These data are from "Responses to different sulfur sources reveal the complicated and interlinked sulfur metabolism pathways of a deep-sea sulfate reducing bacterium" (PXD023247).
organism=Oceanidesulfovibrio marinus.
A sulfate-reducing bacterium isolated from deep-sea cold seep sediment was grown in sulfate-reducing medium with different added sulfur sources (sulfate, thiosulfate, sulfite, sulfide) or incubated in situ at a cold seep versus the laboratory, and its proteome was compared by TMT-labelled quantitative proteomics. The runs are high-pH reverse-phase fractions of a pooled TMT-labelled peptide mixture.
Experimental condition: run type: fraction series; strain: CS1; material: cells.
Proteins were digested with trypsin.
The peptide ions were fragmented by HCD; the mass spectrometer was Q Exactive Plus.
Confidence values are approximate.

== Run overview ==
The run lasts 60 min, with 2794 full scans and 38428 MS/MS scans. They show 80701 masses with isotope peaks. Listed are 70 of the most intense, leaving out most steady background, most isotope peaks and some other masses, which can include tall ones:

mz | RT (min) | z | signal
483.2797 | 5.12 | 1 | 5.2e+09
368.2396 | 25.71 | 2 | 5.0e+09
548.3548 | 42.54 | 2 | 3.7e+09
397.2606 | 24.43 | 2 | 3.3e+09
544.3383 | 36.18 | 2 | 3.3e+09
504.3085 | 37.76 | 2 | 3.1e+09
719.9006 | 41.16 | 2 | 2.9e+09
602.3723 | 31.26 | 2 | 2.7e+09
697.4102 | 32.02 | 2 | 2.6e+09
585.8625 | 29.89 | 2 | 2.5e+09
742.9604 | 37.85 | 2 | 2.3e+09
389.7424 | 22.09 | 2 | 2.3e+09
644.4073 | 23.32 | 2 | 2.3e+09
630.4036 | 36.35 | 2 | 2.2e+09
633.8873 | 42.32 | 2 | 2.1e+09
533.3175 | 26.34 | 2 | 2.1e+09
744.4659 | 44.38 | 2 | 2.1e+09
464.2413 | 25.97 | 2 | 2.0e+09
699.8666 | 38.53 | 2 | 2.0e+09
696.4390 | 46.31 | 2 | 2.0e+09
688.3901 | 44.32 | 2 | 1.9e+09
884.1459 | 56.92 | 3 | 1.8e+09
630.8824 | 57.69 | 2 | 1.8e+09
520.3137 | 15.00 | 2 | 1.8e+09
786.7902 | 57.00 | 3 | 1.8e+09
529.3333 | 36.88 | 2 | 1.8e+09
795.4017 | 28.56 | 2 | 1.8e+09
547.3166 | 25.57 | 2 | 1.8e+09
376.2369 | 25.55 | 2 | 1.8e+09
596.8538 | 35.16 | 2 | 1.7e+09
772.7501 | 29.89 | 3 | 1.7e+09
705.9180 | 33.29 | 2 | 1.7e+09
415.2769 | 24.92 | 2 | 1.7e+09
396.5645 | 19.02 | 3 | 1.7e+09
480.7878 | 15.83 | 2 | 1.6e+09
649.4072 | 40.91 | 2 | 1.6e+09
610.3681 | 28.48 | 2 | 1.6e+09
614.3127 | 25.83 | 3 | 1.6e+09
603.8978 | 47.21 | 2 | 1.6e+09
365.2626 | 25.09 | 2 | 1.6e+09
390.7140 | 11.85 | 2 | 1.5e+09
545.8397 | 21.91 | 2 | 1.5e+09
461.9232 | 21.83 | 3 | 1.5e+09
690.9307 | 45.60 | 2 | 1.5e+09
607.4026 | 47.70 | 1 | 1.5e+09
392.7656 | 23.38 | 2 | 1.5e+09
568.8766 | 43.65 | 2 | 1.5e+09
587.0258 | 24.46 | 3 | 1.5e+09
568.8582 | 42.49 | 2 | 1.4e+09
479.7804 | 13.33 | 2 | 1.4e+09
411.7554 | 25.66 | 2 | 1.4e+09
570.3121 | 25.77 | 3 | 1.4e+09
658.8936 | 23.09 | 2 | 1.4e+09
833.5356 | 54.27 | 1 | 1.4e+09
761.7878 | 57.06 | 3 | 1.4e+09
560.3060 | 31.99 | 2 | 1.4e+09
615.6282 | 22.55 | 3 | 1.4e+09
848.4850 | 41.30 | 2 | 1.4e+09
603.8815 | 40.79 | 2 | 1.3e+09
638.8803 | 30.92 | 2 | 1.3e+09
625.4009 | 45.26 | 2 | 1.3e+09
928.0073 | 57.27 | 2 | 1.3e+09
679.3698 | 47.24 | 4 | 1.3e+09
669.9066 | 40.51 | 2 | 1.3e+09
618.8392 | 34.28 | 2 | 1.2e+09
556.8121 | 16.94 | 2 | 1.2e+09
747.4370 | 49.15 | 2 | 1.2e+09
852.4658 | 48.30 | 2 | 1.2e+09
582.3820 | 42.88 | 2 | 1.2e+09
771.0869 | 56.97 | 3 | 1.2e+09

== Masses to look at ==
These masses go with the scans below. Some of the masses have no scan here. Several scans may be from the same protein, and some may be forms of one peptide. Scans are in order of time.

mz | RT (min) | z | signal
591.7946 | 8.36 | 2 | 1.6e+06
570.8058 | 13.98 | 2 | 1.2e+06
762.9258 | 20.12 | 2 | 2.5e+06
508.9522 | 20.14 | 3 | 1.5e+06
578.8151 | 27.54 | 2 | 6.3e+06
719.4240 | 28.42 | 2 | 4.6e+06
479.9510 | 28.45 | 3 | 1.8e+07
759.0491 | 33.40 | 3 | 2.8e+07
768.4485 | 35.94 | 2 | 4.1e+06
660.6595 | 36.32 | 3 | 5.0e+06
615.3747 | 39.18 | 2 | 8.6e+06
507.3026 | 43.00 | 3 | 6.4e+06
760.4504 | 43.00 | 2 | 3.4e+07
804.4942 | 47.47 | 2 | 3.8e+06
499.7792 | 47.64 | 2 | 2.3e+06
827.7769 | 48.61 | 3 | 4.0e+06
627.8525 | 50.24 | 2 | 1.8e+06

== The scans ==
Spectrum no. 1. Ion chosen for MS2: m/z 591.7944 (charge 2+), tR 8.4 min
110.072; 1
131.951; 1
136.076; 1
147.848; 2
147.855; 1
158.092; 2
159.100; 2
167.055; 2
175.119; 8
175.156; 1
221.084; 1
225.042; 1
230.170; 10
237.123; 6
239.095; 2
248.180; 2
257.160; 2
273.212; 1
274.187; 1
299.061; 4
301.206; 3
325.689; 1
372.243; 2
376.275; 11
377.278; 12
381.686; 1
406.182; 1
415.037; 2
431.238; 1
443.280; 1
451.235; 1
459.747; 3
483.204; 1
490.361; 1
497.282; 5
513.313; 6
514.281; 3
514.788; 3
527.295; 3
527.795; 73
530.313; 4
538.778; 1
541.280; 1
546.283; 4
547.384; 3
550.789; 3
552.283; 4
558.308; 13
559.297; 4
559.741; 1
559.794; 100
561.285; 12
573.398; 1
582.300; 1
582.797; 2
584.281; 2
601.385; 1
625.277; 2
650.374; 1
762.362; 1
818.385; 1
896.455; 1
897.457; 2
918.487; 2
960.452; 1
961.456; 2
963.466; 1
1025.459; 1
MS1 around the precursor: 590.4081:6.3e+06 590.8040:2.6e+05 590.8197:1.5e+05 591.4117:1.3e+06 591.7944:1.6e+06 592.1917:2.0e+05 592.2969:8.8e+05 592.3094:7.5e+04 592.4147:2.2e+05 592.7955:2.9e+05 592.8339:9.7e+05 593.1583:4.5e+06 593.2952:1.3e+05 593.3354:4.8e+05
Ions assigned: y1 +R (175.119); y2 +V (274.187); y5 +M(+15.99)GM(+15.99) (625.277); b1 +(+229.16)-A (301.206); b2 +A (372.243); b3 +A (443.280); b4 +D (558.308); b6 +M(+15.99)G (762.362); y1-NH3 (158.092); y2-NH3 (257.160); y8-CH4SO (818.385); a1 (273.212); a4 (530.313); p-CH4SO^2+ (559.794); tag ion (230.170)
Best match: (+229.16)-AAADM(+15.99)GM(+15.99)VR (0.90)

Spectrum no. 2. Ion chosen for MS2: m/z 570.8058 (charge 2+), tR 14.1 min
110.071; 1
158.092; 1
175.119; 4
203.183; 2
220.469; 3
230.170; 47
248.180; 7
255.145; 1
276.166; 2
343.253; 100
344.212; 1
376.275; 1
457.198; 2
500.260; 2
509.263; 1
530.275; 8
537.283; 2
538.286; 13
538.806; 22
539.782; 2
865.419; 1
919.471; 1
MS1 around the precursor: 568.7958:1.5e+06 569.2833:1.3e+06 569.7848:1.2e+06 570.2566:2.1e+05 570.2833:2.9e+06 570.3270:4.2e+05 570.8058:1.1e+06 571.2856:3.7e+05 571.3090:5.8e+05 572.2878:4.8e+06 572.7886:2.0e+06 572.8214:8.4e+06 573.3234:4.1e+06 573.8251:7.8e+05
Ions assigned: y1 +R (175.119); b1 +(+229.16)-N (344.212); y1-NH3 (158.092); p-CH4SO^2+ (538.806); tag ion (230.170)
Best match: (+229.16)-NAYIQM(+15.99)R (0.90)

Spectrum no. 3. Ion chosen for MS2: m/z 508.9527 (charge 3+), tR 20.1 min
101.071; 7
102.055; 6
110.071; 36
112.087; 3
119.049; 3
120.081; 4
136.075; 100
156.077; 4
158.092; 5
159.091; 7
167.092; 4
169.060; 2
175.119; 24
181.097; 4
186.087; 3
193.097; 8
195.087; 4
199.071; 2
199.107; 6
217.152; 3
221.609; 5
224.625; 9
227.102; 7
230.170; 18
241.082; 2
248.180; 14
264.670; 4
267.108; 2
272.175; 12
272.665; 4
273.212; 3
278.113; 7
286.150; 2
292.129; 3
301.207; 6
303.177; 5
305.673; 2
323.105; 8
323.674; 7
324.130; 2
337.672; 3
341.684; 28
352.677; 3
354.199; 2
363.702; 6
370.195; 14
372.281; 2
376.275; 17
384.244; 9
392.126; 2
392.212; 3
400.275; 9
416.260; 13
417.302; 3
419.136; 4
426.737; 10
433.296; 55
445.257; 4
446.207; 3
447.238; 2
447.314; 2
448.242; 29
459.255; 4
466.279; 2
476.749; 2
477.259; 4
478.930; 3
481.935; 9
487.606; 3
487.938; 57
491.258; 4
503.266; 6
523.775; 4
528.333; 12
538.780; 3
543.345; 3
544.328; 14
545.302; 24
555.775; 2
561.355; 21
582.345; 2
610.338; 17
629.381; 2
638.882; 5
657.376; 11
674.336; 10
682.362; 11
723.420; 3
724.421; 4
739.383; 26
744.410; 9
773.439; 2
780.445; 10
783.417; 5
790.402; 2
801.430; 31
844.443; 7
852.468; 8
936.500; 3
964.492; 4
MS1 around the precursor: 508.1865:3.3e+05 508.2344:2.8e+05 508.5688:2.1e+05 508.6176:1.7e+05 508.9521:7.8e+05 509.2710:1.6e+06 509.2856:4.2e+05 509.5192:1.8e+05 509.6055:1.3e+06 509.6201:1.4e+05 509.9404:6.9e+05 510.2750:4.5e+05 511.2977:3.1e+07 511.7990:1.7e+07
Ions assigned: y1 +K(+229.16) (376.275); y2 +G (433.296); y2^2+ (217.152); y3 +Q (561.355); y4 +Y (724.421); b2 +(+229.16)-GL (400.275); b3 +Q (528.333); b4 +E (657.376); b5 +S (744.410); b6 +G (801.430); b7 +Y (964.492); y3-H2O (543.345); y3-NH3 (544.328); y3-NH3^2+ (272.665); y4-NH3^2+ (354.199); b6-H2O (783.417); a2 (372.281); a4 (629.381); a6 (773.439); a7 (936.500); imm(Q) (101.071); imm(E) (102.055); imm(Y) (136.075); tag ion (230.170)
Best match: (+229.16)-GLQESGYQGK(+229.16) (0.99)
Likely interfering peptide: (+229.16)-AM(+15.99)PELGHEIQR, 3+, precursor 509.27. Ions: y1 (175.119); y2 (303.177); y3 (416.260); b2 (448.242); y4 (545.302); b4 (674.336); y5 (682.362); y6 (739.383); b6 (844.443); y7 (852.468)

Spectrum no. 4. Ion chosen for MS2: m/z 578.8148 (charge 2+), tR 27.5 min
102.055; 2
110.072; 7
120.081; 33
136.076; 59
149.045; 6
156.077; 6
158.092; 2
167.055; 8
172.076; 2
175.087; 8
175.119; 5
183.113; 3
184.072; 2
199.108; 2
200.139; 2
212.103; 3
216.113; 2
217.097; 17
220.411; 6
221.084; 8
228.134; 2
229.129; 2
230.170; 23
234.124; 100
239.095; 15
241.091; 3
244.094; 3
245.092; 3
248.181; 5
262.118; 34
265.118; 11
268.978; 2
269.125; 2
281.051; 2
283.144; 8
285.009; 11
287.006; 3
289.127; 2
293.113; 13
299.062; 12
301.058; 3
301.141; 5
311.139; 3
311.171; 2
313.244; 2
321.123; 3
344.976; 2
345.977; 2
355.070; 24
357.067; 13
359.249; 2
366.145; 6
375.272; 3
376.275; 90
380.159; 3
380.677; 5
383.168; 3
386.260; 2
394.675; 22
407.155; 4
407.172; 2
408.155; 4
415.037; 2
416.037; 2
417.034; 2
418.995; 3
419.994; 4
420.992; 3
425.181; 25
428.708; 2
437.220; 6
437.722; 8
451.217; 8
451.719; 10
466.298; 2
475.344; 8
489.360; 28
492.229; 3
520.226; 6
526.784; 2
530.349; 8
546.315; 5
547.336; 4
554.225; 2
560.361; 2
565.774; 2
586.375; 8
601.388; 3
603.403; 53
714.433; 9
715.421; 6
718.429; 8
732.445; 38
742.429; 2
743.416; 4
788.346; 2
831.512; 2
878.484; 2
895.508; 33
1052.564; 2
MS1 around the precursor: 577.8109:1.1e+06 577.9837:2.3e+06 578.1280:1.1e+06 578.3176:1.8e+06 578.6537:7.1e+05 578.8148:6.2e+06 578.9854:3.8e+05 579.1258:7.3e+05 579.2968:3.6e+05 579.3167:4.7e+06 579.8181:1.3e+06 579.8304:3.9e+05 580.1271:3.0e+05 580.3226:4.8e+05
Ions assigned: y1 +K(+229.16) (376.275); y2 +L (489.360); y3 +N (603.403); y4 +E (732.445); y5 +Y (895.508); b2 +NF (262.118); b3 +Y (425.181); b4 +E (554.225); y1-NH3 (359.249); y3-NH3 (586.375); y4-H2O (714.433); y4-NH3 (715.421); y5-NH3 (878.484); b2-NH3 (245.092); b3-H2O (407.172); b3-NH3 (408.155); a2 (234.124); internal NL-CO (200.139); internal NL (228.134); internal EN (244.094); internal YE-CO (265.118); internal FY-CO (283.144); internal YE (293.113); internal FY (311.139); internal YEN (407.155); imm(E) (102.055); imm(F) (120.081); imm(Y) (136.076); tag ion (230.170)
Best match: NFYENLK(+229.16) (0.98)

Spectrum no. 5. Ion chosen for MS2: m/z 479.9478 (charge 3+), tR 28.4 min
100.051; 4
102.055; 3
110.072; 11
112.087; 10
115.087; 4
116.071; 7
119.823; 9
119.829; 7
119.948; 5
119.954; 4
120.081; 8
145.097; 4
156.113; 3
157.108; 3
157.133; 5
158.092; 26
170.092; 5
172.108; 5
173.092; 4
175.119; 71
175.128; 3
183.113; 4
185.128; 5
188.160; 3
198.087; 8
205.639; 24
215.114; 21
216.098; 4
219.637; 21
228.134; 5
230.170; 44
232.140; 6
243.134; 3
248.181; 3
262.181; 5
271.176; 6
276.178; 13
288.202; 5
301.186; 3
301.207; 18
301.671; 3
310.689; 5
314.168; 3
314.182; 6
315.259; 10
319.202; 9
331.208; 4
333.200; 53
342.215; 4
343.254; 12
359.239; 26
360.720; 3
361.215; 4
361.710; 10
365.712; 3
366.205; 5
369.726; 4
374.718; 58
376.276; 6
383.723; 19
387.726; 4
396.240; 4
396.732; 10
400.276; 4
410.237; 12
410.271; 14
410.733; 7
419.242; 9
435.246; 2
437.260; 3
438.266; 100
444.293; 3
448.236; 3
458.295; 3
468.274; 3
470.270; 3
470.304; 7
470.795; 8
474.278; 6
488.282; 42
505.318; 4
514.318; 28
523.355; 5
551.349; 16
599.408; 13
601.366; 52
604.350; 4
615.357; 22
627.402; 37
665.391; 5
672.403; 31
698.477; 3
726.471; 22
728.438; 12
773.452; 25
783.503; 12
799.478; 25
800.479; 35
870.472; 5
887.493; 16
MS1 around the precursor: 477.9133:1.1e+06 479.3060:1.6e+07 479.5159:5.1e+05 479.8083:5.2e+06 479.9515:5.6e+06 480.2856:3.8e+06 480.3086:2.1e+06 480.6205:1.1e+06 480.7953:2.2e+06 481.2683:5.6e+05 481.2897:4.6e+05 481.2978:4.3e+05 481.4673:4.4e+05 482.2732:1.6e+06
Ions assigned: y1 +R (175.119); y2 +L (288.202); y3 +A (359.239); y4 +E (488.282); y5 +I (601.366); y5^2+ (301.186); y6 +A (672.403); y7 +T (773.452); y8 +N (887.493); b1 +(+229.16)-A (301.207); b2 +H (438.266); b2^2+ (219.637); b3 +L (551.349); b3^2+ (276.178); b4 +N (665.391); b4^2+ (333.200); b5^2+ +T (383.723); b6^2+ +A (419.242); y1-H2O (157.108); y1-NH3 (158.092); y2-NH3 (271.176); y3-NH3 (342.215); y4-H2O (470.270); y8-NH3 (870.472); y8-H2O^2+ (435.246); b5-H2O^2+ (374.718); b6-H2O^2+ (410.237); b6-NH3^2+ (410.733); a2 (410.271); a3 (523.355); p-NH3^3+ (474.278); internal TA-CO (145.097); internal AI-CO (157.133); internal TA (173.092); internal AI (185.128); internal NT-H2O (198.087); internal NT (216.098); internal LN (228.134); internal IE (243.134); imm(E) (102.055); imm(H) (110.072); imm(R-NH3) (112.087); tag ion (230.170)
Best match: (+229.16)-AHLNTAIEALR (0.90)

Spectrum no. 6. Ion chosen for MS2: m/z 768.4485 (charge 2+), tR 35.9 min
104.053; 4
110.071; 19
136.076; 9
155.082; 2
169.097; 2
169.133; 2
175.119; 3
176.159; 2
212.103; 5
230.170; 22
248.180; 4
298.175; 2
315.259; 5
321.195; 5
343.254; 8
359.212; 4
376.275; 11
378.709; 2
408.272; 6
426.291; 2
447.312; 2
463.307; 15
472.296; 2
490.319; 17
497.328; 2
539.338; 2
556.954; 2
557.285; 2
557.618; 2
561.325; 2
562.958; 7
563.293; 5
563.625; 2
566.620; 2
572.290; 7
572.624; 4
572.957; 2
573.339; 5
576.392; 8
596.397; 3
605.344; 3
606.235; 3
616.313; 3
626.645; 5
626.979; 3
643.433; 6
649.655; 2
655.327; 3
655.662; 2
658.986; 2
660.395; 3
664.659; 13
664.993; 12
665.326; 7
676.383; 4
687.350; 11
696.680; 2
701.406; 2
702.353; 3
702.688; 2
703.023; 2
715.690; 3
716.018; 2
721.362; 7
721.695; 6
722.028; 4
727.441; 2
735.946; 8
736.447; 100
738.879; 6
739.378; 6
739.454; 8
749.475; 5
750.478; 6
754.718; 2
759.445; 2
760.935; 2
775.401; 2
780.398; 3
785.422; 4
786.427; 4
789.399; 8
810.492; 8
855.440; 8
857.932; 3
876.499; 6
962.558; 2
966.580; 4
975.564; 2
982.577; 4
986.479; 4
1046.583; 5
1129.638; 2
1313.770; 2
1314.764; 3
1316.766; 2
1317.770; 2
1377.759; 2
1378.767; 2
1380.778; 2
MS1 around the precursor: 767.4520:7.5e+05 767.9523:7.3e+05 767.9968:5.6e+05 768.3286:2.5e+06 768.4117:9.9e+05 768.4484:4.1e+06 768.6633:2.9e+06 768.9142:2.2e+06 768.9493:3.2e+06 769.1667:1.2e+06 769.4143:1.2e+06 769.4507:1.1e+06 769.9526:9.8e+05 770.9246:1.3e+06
Ions assigned: y1 +K(+229.16) (376.275); y3 +GG (490.319); y4 +D (605.344); y5 +A (676.383); y7 +SL (876.499); y8 +V (975.564); b1 +(+229.16)-L (343.254); b3 +M(+15.99)A (561.325); b4 +V (660.395); b8 (1046.583); y10-CH4SO (1129.638); b2-CH4SO (426.291); b3-CH4SO (497.328); b4-CH4SO (596.397); b8-CH4SO (982.577); a1 (315.259); p-CH4SO^2+ (736.447); p-H2O^2+ (759.445); imm(M) (104.053); tag ion (230.170)
Best match: (+229.16)-LM(+15.99)AVSLADGGK(+229.16) (0.90)

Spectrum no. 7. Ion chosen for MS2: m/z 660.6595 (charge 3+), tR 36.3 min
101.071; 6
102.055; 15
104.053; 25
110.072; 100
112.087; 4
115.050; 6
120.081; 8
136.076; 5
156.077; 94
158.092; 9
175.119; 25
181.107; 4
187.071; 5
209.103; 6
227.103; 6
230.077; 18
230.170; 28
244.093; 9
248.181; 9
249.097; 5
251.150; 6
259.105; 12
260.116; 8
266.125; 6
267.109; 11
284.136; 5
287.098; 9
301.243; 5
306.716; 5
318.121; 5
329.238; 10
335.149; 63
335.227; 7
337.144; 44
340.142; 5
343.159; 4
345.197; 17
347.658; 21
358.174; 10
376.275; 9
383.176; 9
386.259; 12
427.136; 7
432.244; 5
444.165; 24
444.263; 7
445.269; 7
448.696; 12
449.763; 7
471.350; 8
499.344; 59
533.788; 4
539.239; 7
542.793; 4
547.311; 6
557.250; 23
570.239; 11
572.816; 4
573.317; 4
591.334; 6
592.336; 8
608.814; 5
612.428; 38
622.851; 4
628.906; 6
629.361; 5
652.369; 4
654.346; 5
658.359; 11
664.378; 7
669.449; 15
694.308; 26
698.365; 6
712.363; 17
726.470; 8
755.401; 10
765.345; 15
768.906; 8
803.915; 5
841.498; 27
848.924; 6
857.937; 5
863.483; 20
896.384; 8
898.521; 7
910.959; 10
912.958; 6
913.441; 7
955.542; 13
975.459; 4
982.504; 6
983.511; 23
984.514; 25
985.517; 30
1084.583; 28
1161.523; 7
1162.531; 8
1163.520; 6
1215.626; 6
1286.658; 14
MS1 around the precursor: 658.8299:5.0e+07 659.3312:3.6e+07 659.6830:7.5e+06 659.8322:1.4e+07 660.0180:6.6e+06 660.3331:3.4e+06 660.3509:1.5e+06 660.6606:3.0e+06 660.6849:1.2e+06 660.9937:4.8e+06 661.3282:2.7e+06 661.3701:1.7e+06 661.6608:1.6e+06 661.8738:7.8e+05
Ions assigned: y1 +H (156.077); y2 +Q (284.136); y3 +C(+57.02) (444.165); y4 +L (557.250); y5 +H (694.308); y5^2+ (347.658); y6 +A (765.345); y6^2+ (383.176); y7 +M (896.384); y7^2+ (448.696); y10^2+ +GGE (570.239); b1 +(+229.16)-V (329.238); b2 +G (386.259); b3 +L (499.344); b4 +L (612.428); b5 +G (669.449); b6 +G (726.470); b7 +D (841.498); b8 +G (898.521); b9 +G (955.542); b10 +E (1084.583); b11 +M (1215.626); b12 +A (1286.658); b13^2+ +H (712.363); b14^2+ +L (768.906); b15^2+ +C(+57.02) (848.924); b16^2+ +Q (912.958); y2-H2O (266.125); y2-NH3 (267.109); y3-NH3 (427.136); y4-H2O (539.239); a1 (301.243); a3 (471.350); internal GG (115.050); internal AH-CO (181.107); internal GE (187.071); internal AH (209.103); internal GGD (230.077); internal GGE (244.093); internal HL (251.150); internal GGDG (287.098); internal MAH (340.142); internal LGGD (343.159); imm(Q) (101.071); imm(E) (102.055); imm(M) (104.053); imm(H) (110.072); tag ion (230.170)
Best match: (+229.16)-VGLLGGDGGEMAHLC(+57.02)QH (0.99)

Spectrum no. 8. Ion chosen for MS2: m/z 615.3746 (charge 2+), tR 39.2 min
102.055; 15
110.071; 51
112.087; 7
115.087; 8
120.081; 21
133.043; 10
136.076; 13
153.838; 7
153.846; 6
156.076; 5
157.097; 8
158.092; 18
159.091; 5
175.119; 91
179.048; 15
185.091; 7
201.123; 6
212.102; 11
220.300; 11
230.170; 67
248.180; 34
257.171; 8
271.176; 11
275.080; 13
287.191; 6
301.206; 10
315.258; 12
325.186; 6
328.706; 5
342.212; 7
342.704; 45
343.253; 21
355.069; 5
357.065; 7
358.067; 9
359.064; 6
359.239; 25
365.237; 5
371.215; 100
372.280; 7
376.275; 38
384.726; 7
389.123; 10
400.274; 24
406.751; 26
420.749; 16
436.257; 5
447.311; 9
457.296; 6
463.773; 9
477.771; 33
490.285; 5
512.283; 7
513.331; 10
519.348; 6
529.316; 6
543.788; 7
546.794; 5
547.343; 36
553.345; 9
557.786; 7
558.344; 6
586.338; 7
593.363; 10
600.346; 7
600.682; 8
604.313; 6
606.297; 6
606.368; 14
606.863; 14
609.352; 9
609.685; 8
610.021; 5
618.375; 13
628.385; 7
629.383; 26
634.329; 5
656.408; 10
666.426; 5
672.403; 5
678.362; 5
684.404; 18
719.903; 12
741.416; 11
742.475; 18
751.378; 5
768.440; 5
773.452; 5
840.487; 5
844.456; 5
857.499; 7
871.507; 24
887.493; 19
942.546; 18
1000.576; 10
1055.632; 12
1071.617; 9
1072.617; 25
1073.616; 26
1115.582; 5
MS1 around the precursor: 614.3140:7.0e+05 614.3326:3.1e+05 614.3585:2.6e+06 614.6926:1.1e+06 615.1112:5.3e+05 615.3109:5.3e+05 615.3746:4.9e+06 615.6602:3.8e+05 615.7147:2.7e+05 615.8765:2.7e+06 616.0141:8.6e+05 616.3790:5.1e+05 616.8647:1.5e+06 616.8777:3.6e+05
Relative to scan 5, this peptide measures about 208.09 Da lighter. The peaks in common include that scan's y1, y3, y6, y7 and y8. Shifted by that mass: scan 5's b3 to 343.253 (b1 here), b4 to 457.296 (b2 here).
Ions assigned: y1 +R (175.119); y3 +AL (359.239); y6 +AIE (672.403); y7 +T (773.452); y8 +N (887.493); b1 +(+229.16)-L (343.253); b2 +N (457.296); b3 +T (558.344); b4 +A (629.383); b6 +IE (871.507); b7 +A (942.546); b8 +L (1055.632); y1-NH3 (158.092); y2-NH3 (271.176); y3-NH3 (342.212); a1 (315.258); p-H2O^2+ (606.368); p-NH3^2+ (606.863); imm(E) (102.055); imm(R-NH3) (112.087); tag ion (230.170)
Best match: (+229.16)-LNTAIEALR (0.99)

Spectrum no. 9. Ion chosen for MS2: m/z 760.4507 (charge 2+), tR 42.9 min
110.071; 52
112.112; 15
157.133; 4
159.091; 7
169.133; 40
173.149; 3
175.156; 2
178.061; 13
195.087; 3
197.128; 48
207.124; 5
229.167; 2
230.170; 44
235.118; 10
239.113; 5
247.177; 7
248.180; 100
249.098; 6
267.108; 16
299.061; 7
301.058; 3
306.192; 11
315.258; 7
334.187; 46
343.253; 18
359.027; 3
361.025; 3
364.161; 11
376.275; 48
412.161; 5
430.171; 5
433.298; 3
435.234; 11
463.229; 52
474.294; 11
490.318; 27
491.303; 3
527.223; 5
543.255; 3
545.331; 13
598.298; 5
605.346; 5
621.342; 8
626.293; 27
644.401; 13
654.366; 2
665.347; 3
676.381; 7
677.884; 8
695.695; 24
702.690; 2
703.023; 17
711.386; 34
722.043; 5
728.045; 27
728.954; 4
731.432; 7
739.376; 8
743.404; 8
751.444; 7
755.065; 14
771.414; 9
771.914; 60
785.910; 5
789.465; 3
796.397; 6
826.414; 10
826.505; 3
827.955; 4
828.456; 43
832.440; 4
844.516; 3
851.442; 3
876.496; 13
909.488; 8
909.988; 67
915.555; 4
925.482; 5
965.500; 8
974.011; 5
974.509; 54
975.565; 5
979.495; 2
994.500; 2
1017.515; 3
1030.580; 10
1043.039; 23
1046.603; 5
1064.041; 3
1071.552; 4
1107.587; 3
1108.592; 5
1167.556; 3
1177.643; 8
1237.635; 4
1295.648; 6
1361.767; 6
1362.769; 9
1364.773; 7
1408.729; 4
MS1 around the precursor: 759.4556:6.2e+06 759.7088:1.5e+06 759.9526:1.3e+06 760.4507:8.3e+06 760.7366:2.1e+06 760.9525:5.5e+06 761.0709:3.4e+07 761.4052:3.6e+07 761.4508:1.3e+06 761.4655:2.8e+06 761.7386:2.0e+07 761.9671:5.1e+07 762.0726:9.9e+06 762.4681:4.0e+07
Compared with scan 6, the neutral mass is about 16.00 Da lighter. Shared peaks include that scan's b1, y1, y3, y4, y5, y7 and y8. Moved by the same mass: that scan's b3 to 545.331, b4 to 644.401, b8 to 1030.580.
Ions assigned: y1 +K(+229.16) (376.275); y2 +G (433.298); y3 +G (490.318); y4 +D (605.346); y5 +A (676.381); y6 +L (789.465); y7 +S (876.496); y8 +V (975.565); y9 +A (1046.603); y10 +M (1177.643); b1 +(+229.16)-L (343.253); b2 +M (474.294); b3 +A (545.331); b4 +V (644.401); b5 +S (731.432); b6 +L (844.516); b7 +A (915.555); b8 +D (1030.580); b6-H2O (826.505); a1 (315.258); p-H2O^2+ (751.444); tag ion (230.170)
Best match: (+229.16)-LMAVSLADGGK(+229.16) (0.99)

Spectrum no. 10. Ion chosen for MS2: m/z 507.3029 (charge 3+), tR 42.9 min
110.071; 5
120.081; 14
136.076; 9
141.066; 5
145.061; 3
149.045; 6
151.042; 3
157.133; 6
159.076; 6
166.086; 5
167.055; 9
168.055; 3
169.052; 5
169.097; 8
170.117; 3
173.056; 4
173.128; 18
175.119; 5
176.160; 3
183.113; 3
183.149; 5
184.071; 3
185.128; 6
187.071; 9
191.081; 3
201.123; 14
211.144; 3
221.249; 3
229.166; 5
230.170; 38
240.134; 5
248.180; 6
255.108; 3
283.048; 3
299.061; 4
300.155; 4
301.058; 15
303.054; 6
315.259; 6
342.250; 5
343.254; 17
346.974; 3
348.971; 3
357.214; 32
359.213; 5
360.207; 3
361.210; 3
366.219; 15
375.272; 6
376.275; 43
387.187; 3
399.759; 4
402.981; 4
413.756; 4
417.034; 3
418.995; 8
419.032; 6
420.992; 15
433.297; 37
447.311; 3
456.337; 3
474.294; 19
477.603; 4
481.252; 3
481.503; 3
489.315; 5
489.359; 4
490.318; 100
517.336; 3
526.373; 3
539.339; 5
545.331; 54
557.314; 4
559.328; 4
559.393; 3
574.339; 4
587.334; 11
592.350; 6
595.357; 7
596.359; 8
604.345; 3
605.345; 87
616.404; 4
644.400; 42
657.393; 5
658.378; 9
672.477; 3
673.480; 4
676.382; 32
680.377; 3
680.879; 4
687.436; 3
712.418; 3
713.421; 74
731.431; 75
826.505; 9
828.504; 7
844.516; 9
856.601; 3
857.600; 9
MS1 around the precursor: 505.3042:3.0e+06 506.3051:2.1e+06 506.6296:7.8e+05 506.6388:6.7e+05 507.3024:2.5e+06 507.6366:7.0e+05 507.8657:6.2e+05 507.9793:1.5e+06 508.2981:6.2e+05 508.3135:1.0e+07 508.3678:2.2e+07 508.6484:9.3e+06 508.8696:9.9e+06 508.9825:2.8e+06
The same neutral mass as scan 9, in a different charge state and at about the same time. The peaks in common include that scan's b4, b5, b6, y1, y2, y3, y4 and y5.
Ions assigned: y1 +K(+229.16) (376.275); y2 +G (433.297); y3 +G (490.318); y4 +D (605.345); y5 +A (676.382); b1 +(+229.16)-L (343.254); b2 +M (474.294); b3 +A (545.331); b4 +V (644.400); b5 +S (731.431); b6 +L (844.516); y4-H2O (587.334); y5-H2O (658.378); b5-H2O (713.421); b6-H2O (826.505); a1 (315.259); a3 (517.336); a4 (616.404); internal DG-CO (145.061); internal LA-CO (157.133); internal AD-CO (159.076); internal DG (173.056); internal SL-CO (173.128); internal SL-H2O (183.113); internal LA (185.128); internal AD (187.071); internal SL (201.123); internal LAD (300.155); internal SLAD (387.187); tag ion (230.170)
Best match: (+229.16)-LMAVSLADGGK(+229.16) (0.99)

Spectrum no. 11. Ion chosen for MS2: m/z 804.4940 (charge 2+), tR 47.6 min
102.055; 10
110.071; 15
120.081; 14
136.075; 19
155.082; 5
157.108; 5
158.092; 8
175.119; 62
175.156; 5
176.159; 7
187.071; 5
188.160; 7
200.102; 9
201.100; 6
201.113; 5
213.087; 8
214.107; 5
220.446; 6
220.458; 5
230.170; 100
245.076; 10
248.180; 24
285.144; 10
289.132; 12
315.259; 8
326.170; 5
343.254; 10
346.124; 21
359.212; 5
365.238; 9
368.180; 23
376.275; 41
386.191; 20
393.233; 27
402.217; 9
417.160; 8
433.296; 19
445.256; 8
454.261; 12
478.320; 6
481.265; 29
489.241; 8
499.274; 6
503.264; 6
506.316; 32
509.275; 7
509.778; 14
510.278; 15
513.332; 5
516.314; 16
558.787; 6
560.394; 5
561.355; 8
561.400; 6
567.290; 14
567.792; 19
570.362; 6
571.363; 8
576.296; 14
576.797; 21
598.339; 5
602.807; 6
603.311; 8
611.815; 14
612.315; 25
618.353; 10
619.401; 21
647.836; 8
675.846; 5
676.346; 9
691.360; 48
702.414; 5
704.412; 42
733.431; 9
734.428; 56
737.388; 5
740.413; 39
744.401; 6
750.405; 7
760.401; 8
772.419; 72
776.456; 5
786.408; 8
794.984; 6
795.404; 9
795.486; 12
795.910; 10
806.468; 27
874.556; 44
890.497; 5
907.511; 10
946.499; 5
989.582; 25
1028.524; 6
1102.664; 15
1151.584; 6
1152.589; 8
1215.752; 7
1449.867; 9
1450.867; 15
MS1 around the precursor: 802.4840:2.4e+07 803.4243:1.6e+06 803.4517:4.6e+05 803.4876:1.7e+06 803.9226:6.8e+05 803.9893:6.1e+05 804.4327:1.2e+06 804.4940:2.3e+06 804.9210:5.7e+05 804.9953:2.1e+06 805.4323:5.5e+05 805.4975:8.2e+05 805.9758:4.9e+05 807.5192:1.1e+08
Ions assigned: y1 +K(+229.16) (376.275); y2 +G (433.296); y3 +Q (561.355); y6 +SLL (874.556); y7 +N(+0.98) (989.582); y8 +I (1102.664); y9 +I (1215.752); b1 +(+229.16)-Y (393.233); b2 +I (506.316); b3 +I (619.401); b4 +N(+0.98) (734.428); a1 (365.238); a2 (478.320); p-H2O^2+ (795.486); imm(Y) (136.075); tag ion (230.170)
Best match: (+229.16)-YIIN(+0.98)SLLQGK(+229.16) (0.99)

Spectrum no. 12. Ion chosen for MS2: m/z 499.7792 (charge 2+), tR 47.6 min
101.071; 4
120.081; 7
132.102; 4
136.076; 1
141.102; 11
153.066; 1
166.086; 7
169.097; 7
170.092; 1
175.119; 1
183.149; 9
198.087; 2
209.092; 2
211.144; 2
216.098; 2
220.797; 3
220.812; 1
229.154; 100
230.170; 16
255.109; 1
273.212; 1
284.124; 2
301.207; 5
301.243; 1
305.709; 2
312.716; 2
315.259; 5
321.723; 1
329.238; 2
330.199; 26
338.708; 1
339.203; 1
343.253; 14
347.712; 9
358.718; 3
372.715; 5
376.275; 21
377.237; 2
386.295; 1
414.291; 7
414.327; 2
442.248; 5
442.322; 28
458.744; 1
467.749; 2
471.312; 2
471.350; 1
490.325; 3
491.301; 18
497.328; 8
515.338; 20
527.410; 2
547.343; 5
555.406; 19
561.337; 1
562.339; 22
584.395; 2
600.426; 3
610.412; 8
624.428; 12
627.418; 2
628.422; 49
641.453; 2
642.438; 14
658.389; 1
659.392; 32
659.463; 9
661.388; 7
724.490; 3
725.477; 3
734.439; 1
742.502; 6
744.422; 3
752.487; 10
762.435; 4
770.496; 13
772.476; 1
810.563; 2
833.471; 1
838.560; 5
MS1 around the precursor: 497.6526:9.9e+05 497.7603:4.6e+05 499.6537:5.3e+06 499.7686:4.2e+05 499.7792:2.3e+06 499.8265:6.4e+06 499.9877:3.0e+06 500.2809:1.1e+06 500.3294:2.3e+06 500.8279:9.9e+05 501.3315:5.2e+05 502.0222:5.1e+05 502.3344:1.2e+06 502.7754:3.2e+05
Ions assigned: y1 +F (166.086); b1 +(+229.16)-F (377.237); b2 +I (490.325); b3 +G (547.343); b4 +N (661.388); b5 +T (762.435); b6 +A (833.471); b5-H2O (744.422); a5 (734.439); imm(F) (120.081); tag ion (230.170)
Best match: (+229.16)-FIGNTAF (0.75)

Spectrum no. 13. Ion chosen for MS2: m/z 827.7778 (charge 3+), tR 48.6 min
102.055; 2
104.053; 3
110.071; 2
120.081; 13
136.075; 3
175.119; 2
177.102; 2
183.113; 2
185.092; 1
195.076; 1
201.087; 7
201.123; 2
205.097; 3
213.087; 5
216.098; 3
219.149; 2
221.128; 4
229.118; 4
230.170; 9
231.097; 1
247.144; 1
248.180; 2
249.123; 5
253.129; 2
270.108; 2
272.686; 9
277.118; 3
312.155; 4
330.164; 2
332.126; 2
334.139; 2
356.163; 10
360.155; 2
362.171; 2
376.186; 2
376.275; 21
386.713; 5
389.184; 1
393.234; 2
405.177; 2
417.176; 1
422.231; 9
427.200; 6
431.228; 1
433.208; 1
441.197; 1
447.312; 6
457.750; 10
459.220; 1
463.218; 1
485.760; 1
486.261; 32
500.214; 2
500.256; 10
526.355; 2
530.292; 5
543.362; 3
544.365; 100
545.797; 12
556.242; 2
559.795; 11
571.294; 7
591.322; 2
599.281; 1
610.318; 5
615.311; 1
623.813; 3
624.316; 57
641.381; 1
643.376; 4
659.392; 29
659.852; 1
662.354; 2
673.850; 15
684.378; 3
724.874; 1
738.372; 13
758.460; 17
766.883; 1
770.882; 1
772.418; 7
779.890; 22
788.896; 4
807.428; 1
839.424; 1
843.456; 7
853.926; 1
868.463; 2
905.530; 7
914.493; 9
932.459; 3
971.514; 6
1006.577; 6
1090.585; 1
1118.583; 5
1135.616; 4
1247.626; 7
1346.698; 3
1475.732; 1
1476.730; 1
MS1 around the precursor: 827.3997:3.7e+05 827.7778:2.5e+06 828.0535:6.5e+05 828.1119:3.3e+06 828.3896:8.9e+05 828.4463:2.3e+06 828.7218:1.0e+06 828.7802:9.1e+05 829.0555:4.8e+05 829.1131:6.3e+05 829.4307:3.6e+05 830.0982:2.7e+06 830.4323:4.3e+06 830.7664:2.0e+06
Ions assigned: y1 +K(+229.16) (376.275); y2 +A (447.312); y3 +P (544.365); y3^2+ (272.686); y4 +D (659.392); y5 +V (758.460); y6 +F (905.530); y7 +T (1006.577); y8 +E (1135.616); b1 +(+229.16)-Y (393.234); b2 +H (530.292); b3 +L (643.376); b4 +E (772.418); b4^2+ (386.713); b5 +A (843.456); b5^2+ (422.231); b6 +A (914.493); b6^2+ (457.750); b7 +G (971.514); b7^2+ (486.261); b8 +F (1118.583); b8^2+ (559.795); b9 +E (1247.626); b9^2+ (624.316); b10 +V (1346.698); b10^2+ (673.850); b11 +E (1475.732); b11^2+ (738.372); b12^2+ +T (788.896); y3-H2O (526.355); y4-H2O (641.381); b9-H2O^2+ (615.311); b12-H2O^2+ (779.890); a8 (1090.585); internal GF-CO (177.102); internal DP-CO (185.092); internal EA (201.087); internal EV-CO (201.123); internal GF (205.097); internal DP (213.087); internal FV-CO (219.149); internal TF-CO (221.128); internal EV (229.118); internal ET (231.097); internal FV (247.144); internal TF (249.123); internal FE (277.118); internal VDP (312.155); internal VET (330.164); internal GFE (334.139); internal FVD (362.171); internal FEV (376.186); internal AGFE (405.177); internal GFEV (433.208); internal FVDP (459.220); internal TFVD (463.218); imm(E) (102.055); imm(H) (110.071); imm(F) (120.081); imm(Y) (136.075); tag ion (230.170); b11 isotope (1476.730)
Best match: (+229.16)-YHLEAAGFEVETFVDPAK(+229.16) (0.99)

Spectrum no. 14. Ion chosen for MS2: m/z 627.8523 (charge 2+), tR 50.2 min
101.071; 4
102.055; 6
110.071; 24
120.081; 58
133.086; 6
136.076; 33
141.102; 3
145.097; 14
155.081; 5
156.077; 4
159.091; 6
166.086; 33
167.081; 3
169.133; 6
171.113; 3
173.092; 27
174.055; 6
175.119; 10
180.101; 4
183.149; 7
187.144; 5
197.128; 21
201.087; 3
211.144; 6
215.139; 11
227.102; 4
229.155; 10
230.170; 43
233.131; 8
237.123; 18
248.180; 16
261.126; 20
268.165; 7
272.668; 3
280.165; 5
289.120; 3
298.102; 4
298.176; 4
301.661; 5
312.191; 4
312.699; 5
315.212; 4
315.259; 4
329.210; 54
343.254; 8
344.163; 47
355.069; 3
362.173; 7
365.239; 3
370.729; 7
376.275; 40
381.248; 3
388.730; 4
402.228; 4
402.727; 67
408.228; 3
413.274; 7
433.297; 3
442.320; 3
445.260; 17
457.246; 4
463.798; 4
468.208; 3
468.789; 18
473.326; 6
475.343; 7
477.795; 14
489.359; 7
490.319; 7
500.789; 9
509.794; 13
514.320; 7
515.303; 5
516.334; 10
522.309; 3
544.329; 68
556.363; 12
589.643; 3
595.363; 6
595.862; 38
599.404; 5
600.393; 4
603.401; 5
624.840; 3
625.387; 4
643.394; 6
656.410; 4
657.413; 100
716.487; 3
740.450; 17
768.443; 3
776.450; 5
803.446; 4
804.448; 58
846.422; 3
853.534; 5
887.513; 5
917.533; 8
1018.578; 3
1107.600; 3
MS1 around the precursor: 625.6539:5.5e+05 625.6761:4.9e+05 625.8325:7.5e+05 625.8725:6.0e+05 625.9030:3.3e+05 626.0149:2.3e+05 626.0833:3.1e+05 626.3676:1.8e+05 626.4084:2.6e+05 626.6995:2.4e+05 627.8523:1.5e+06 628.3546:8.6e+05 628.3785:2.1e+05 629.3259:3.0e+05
Ions assigned: y1 +F (166.086); y2 +A (237.123); b2 +(+229.16)-SQ (445.260); b3 +V (544.329); b4 +I (657.413); b5 +M(+15.99) (804.448); b6 +I (917.533); b7 +T (1018.578); b5-CH4SO (740.450); b6-CH4SO (853.534); a3 (516.334); a5 (776.450); internal M(+15.99)IT-H2O (344.163); internal M(+15.99)IT (362.173); imm(Q) (101.071); imm(F) (120.081); tag ion (230.170)
Best match: (+229.16)-SQVIM(+15.99)ITAF (0.99)

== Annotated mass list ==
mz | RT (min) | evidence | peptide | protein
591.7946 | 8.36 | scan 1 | (+229.16)-AAADM(+15.99)GM(+15.99)VR | gmhA
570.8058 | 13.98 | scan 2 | (+229.16)-NAYIQM(+15.99)R | VacJ family lipoprotein (A0A6P1ZKX7)
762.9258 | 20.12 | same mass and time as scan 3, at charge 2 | (+229.16)-GLQESGYQGK(+229.16) | murF
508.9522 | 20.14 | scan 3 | (+229.16)-GLQESGYQGK(+229.16) | murF
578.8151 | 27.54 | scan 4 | NFYENLK(+229.16) | VacJ family lipoprotein (A0A6P1ZKX7)
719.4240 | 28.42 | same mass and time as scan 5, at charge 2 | (+229.16)-AHLNTAIEALR | Response regulator (A0ABX6NDJ0)
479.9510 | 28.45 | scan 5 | (+229.16)-AHLNTAIEALR | Response regulator (A0ABX6NDJ0)
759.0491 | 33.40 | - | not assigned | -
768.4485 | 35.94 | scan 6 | (+229.16)-LM(+15.99)AVSLADGGK(+229.16) | gmhA
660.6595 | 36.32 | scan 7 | (+229.16)-VGLLGGDGGEMAHLC(+57.02)QH | gmhA
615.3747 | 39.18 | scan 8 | (+229.16)-LNTAIEALR | Response regulator (A0ABX6NDJ0)
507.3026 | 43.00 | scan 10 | (+229.16)-LMAVSLADGGK(+229.16) | gmhA
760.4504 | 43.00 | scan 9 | (+229.16)-LMAVSLADGGK(+229.16) | gmhA
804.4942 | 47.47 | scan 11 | (+229.16)-YIIN(+0.98)SLLQGK(+229.16) | VacJ family lipoprotein (A0A6P1ZKX7)
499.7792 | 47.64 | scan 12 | (+229.16)-FIGNTAF (uncertain) | VacJ family lipoprotein (A0A6P1ZKX7), if the peptide is right
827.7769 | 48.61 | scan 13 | (+229.16)-YHLEAAGFEVETFVDPAK(+229.16) | Response regulator (A0ABX6NDJ0)
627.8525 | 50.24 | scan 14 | (+229.16)-SQVIM(+15.99)ITAF | Response regulator (A0ABX6NDJ0)

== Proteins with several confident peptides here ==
- Scans 1, 6, 7, 9 and 10: 3 peptides of Phosphoheptose isomerase (gmhA, A0A6P1ZGZ7). These scans cover residues 37-47 and 135-160 of its 217 residues.
- Scans 2, 4 and 11: 3 peptides of VacJ family lipoprotein (DQK91_08305, A0A6P1ZKX7). These scans cover residues 154-160, 164-173 and 307-313 of its 319 residues. Scan 12 may belong here too.
- Scans 5, 8, 13 and 14: 4 peptides of Response regulator (E8L03_06705, A0ABX6NDJ0). These scans cover residues 21-38 and 76-95 of its 124 residues.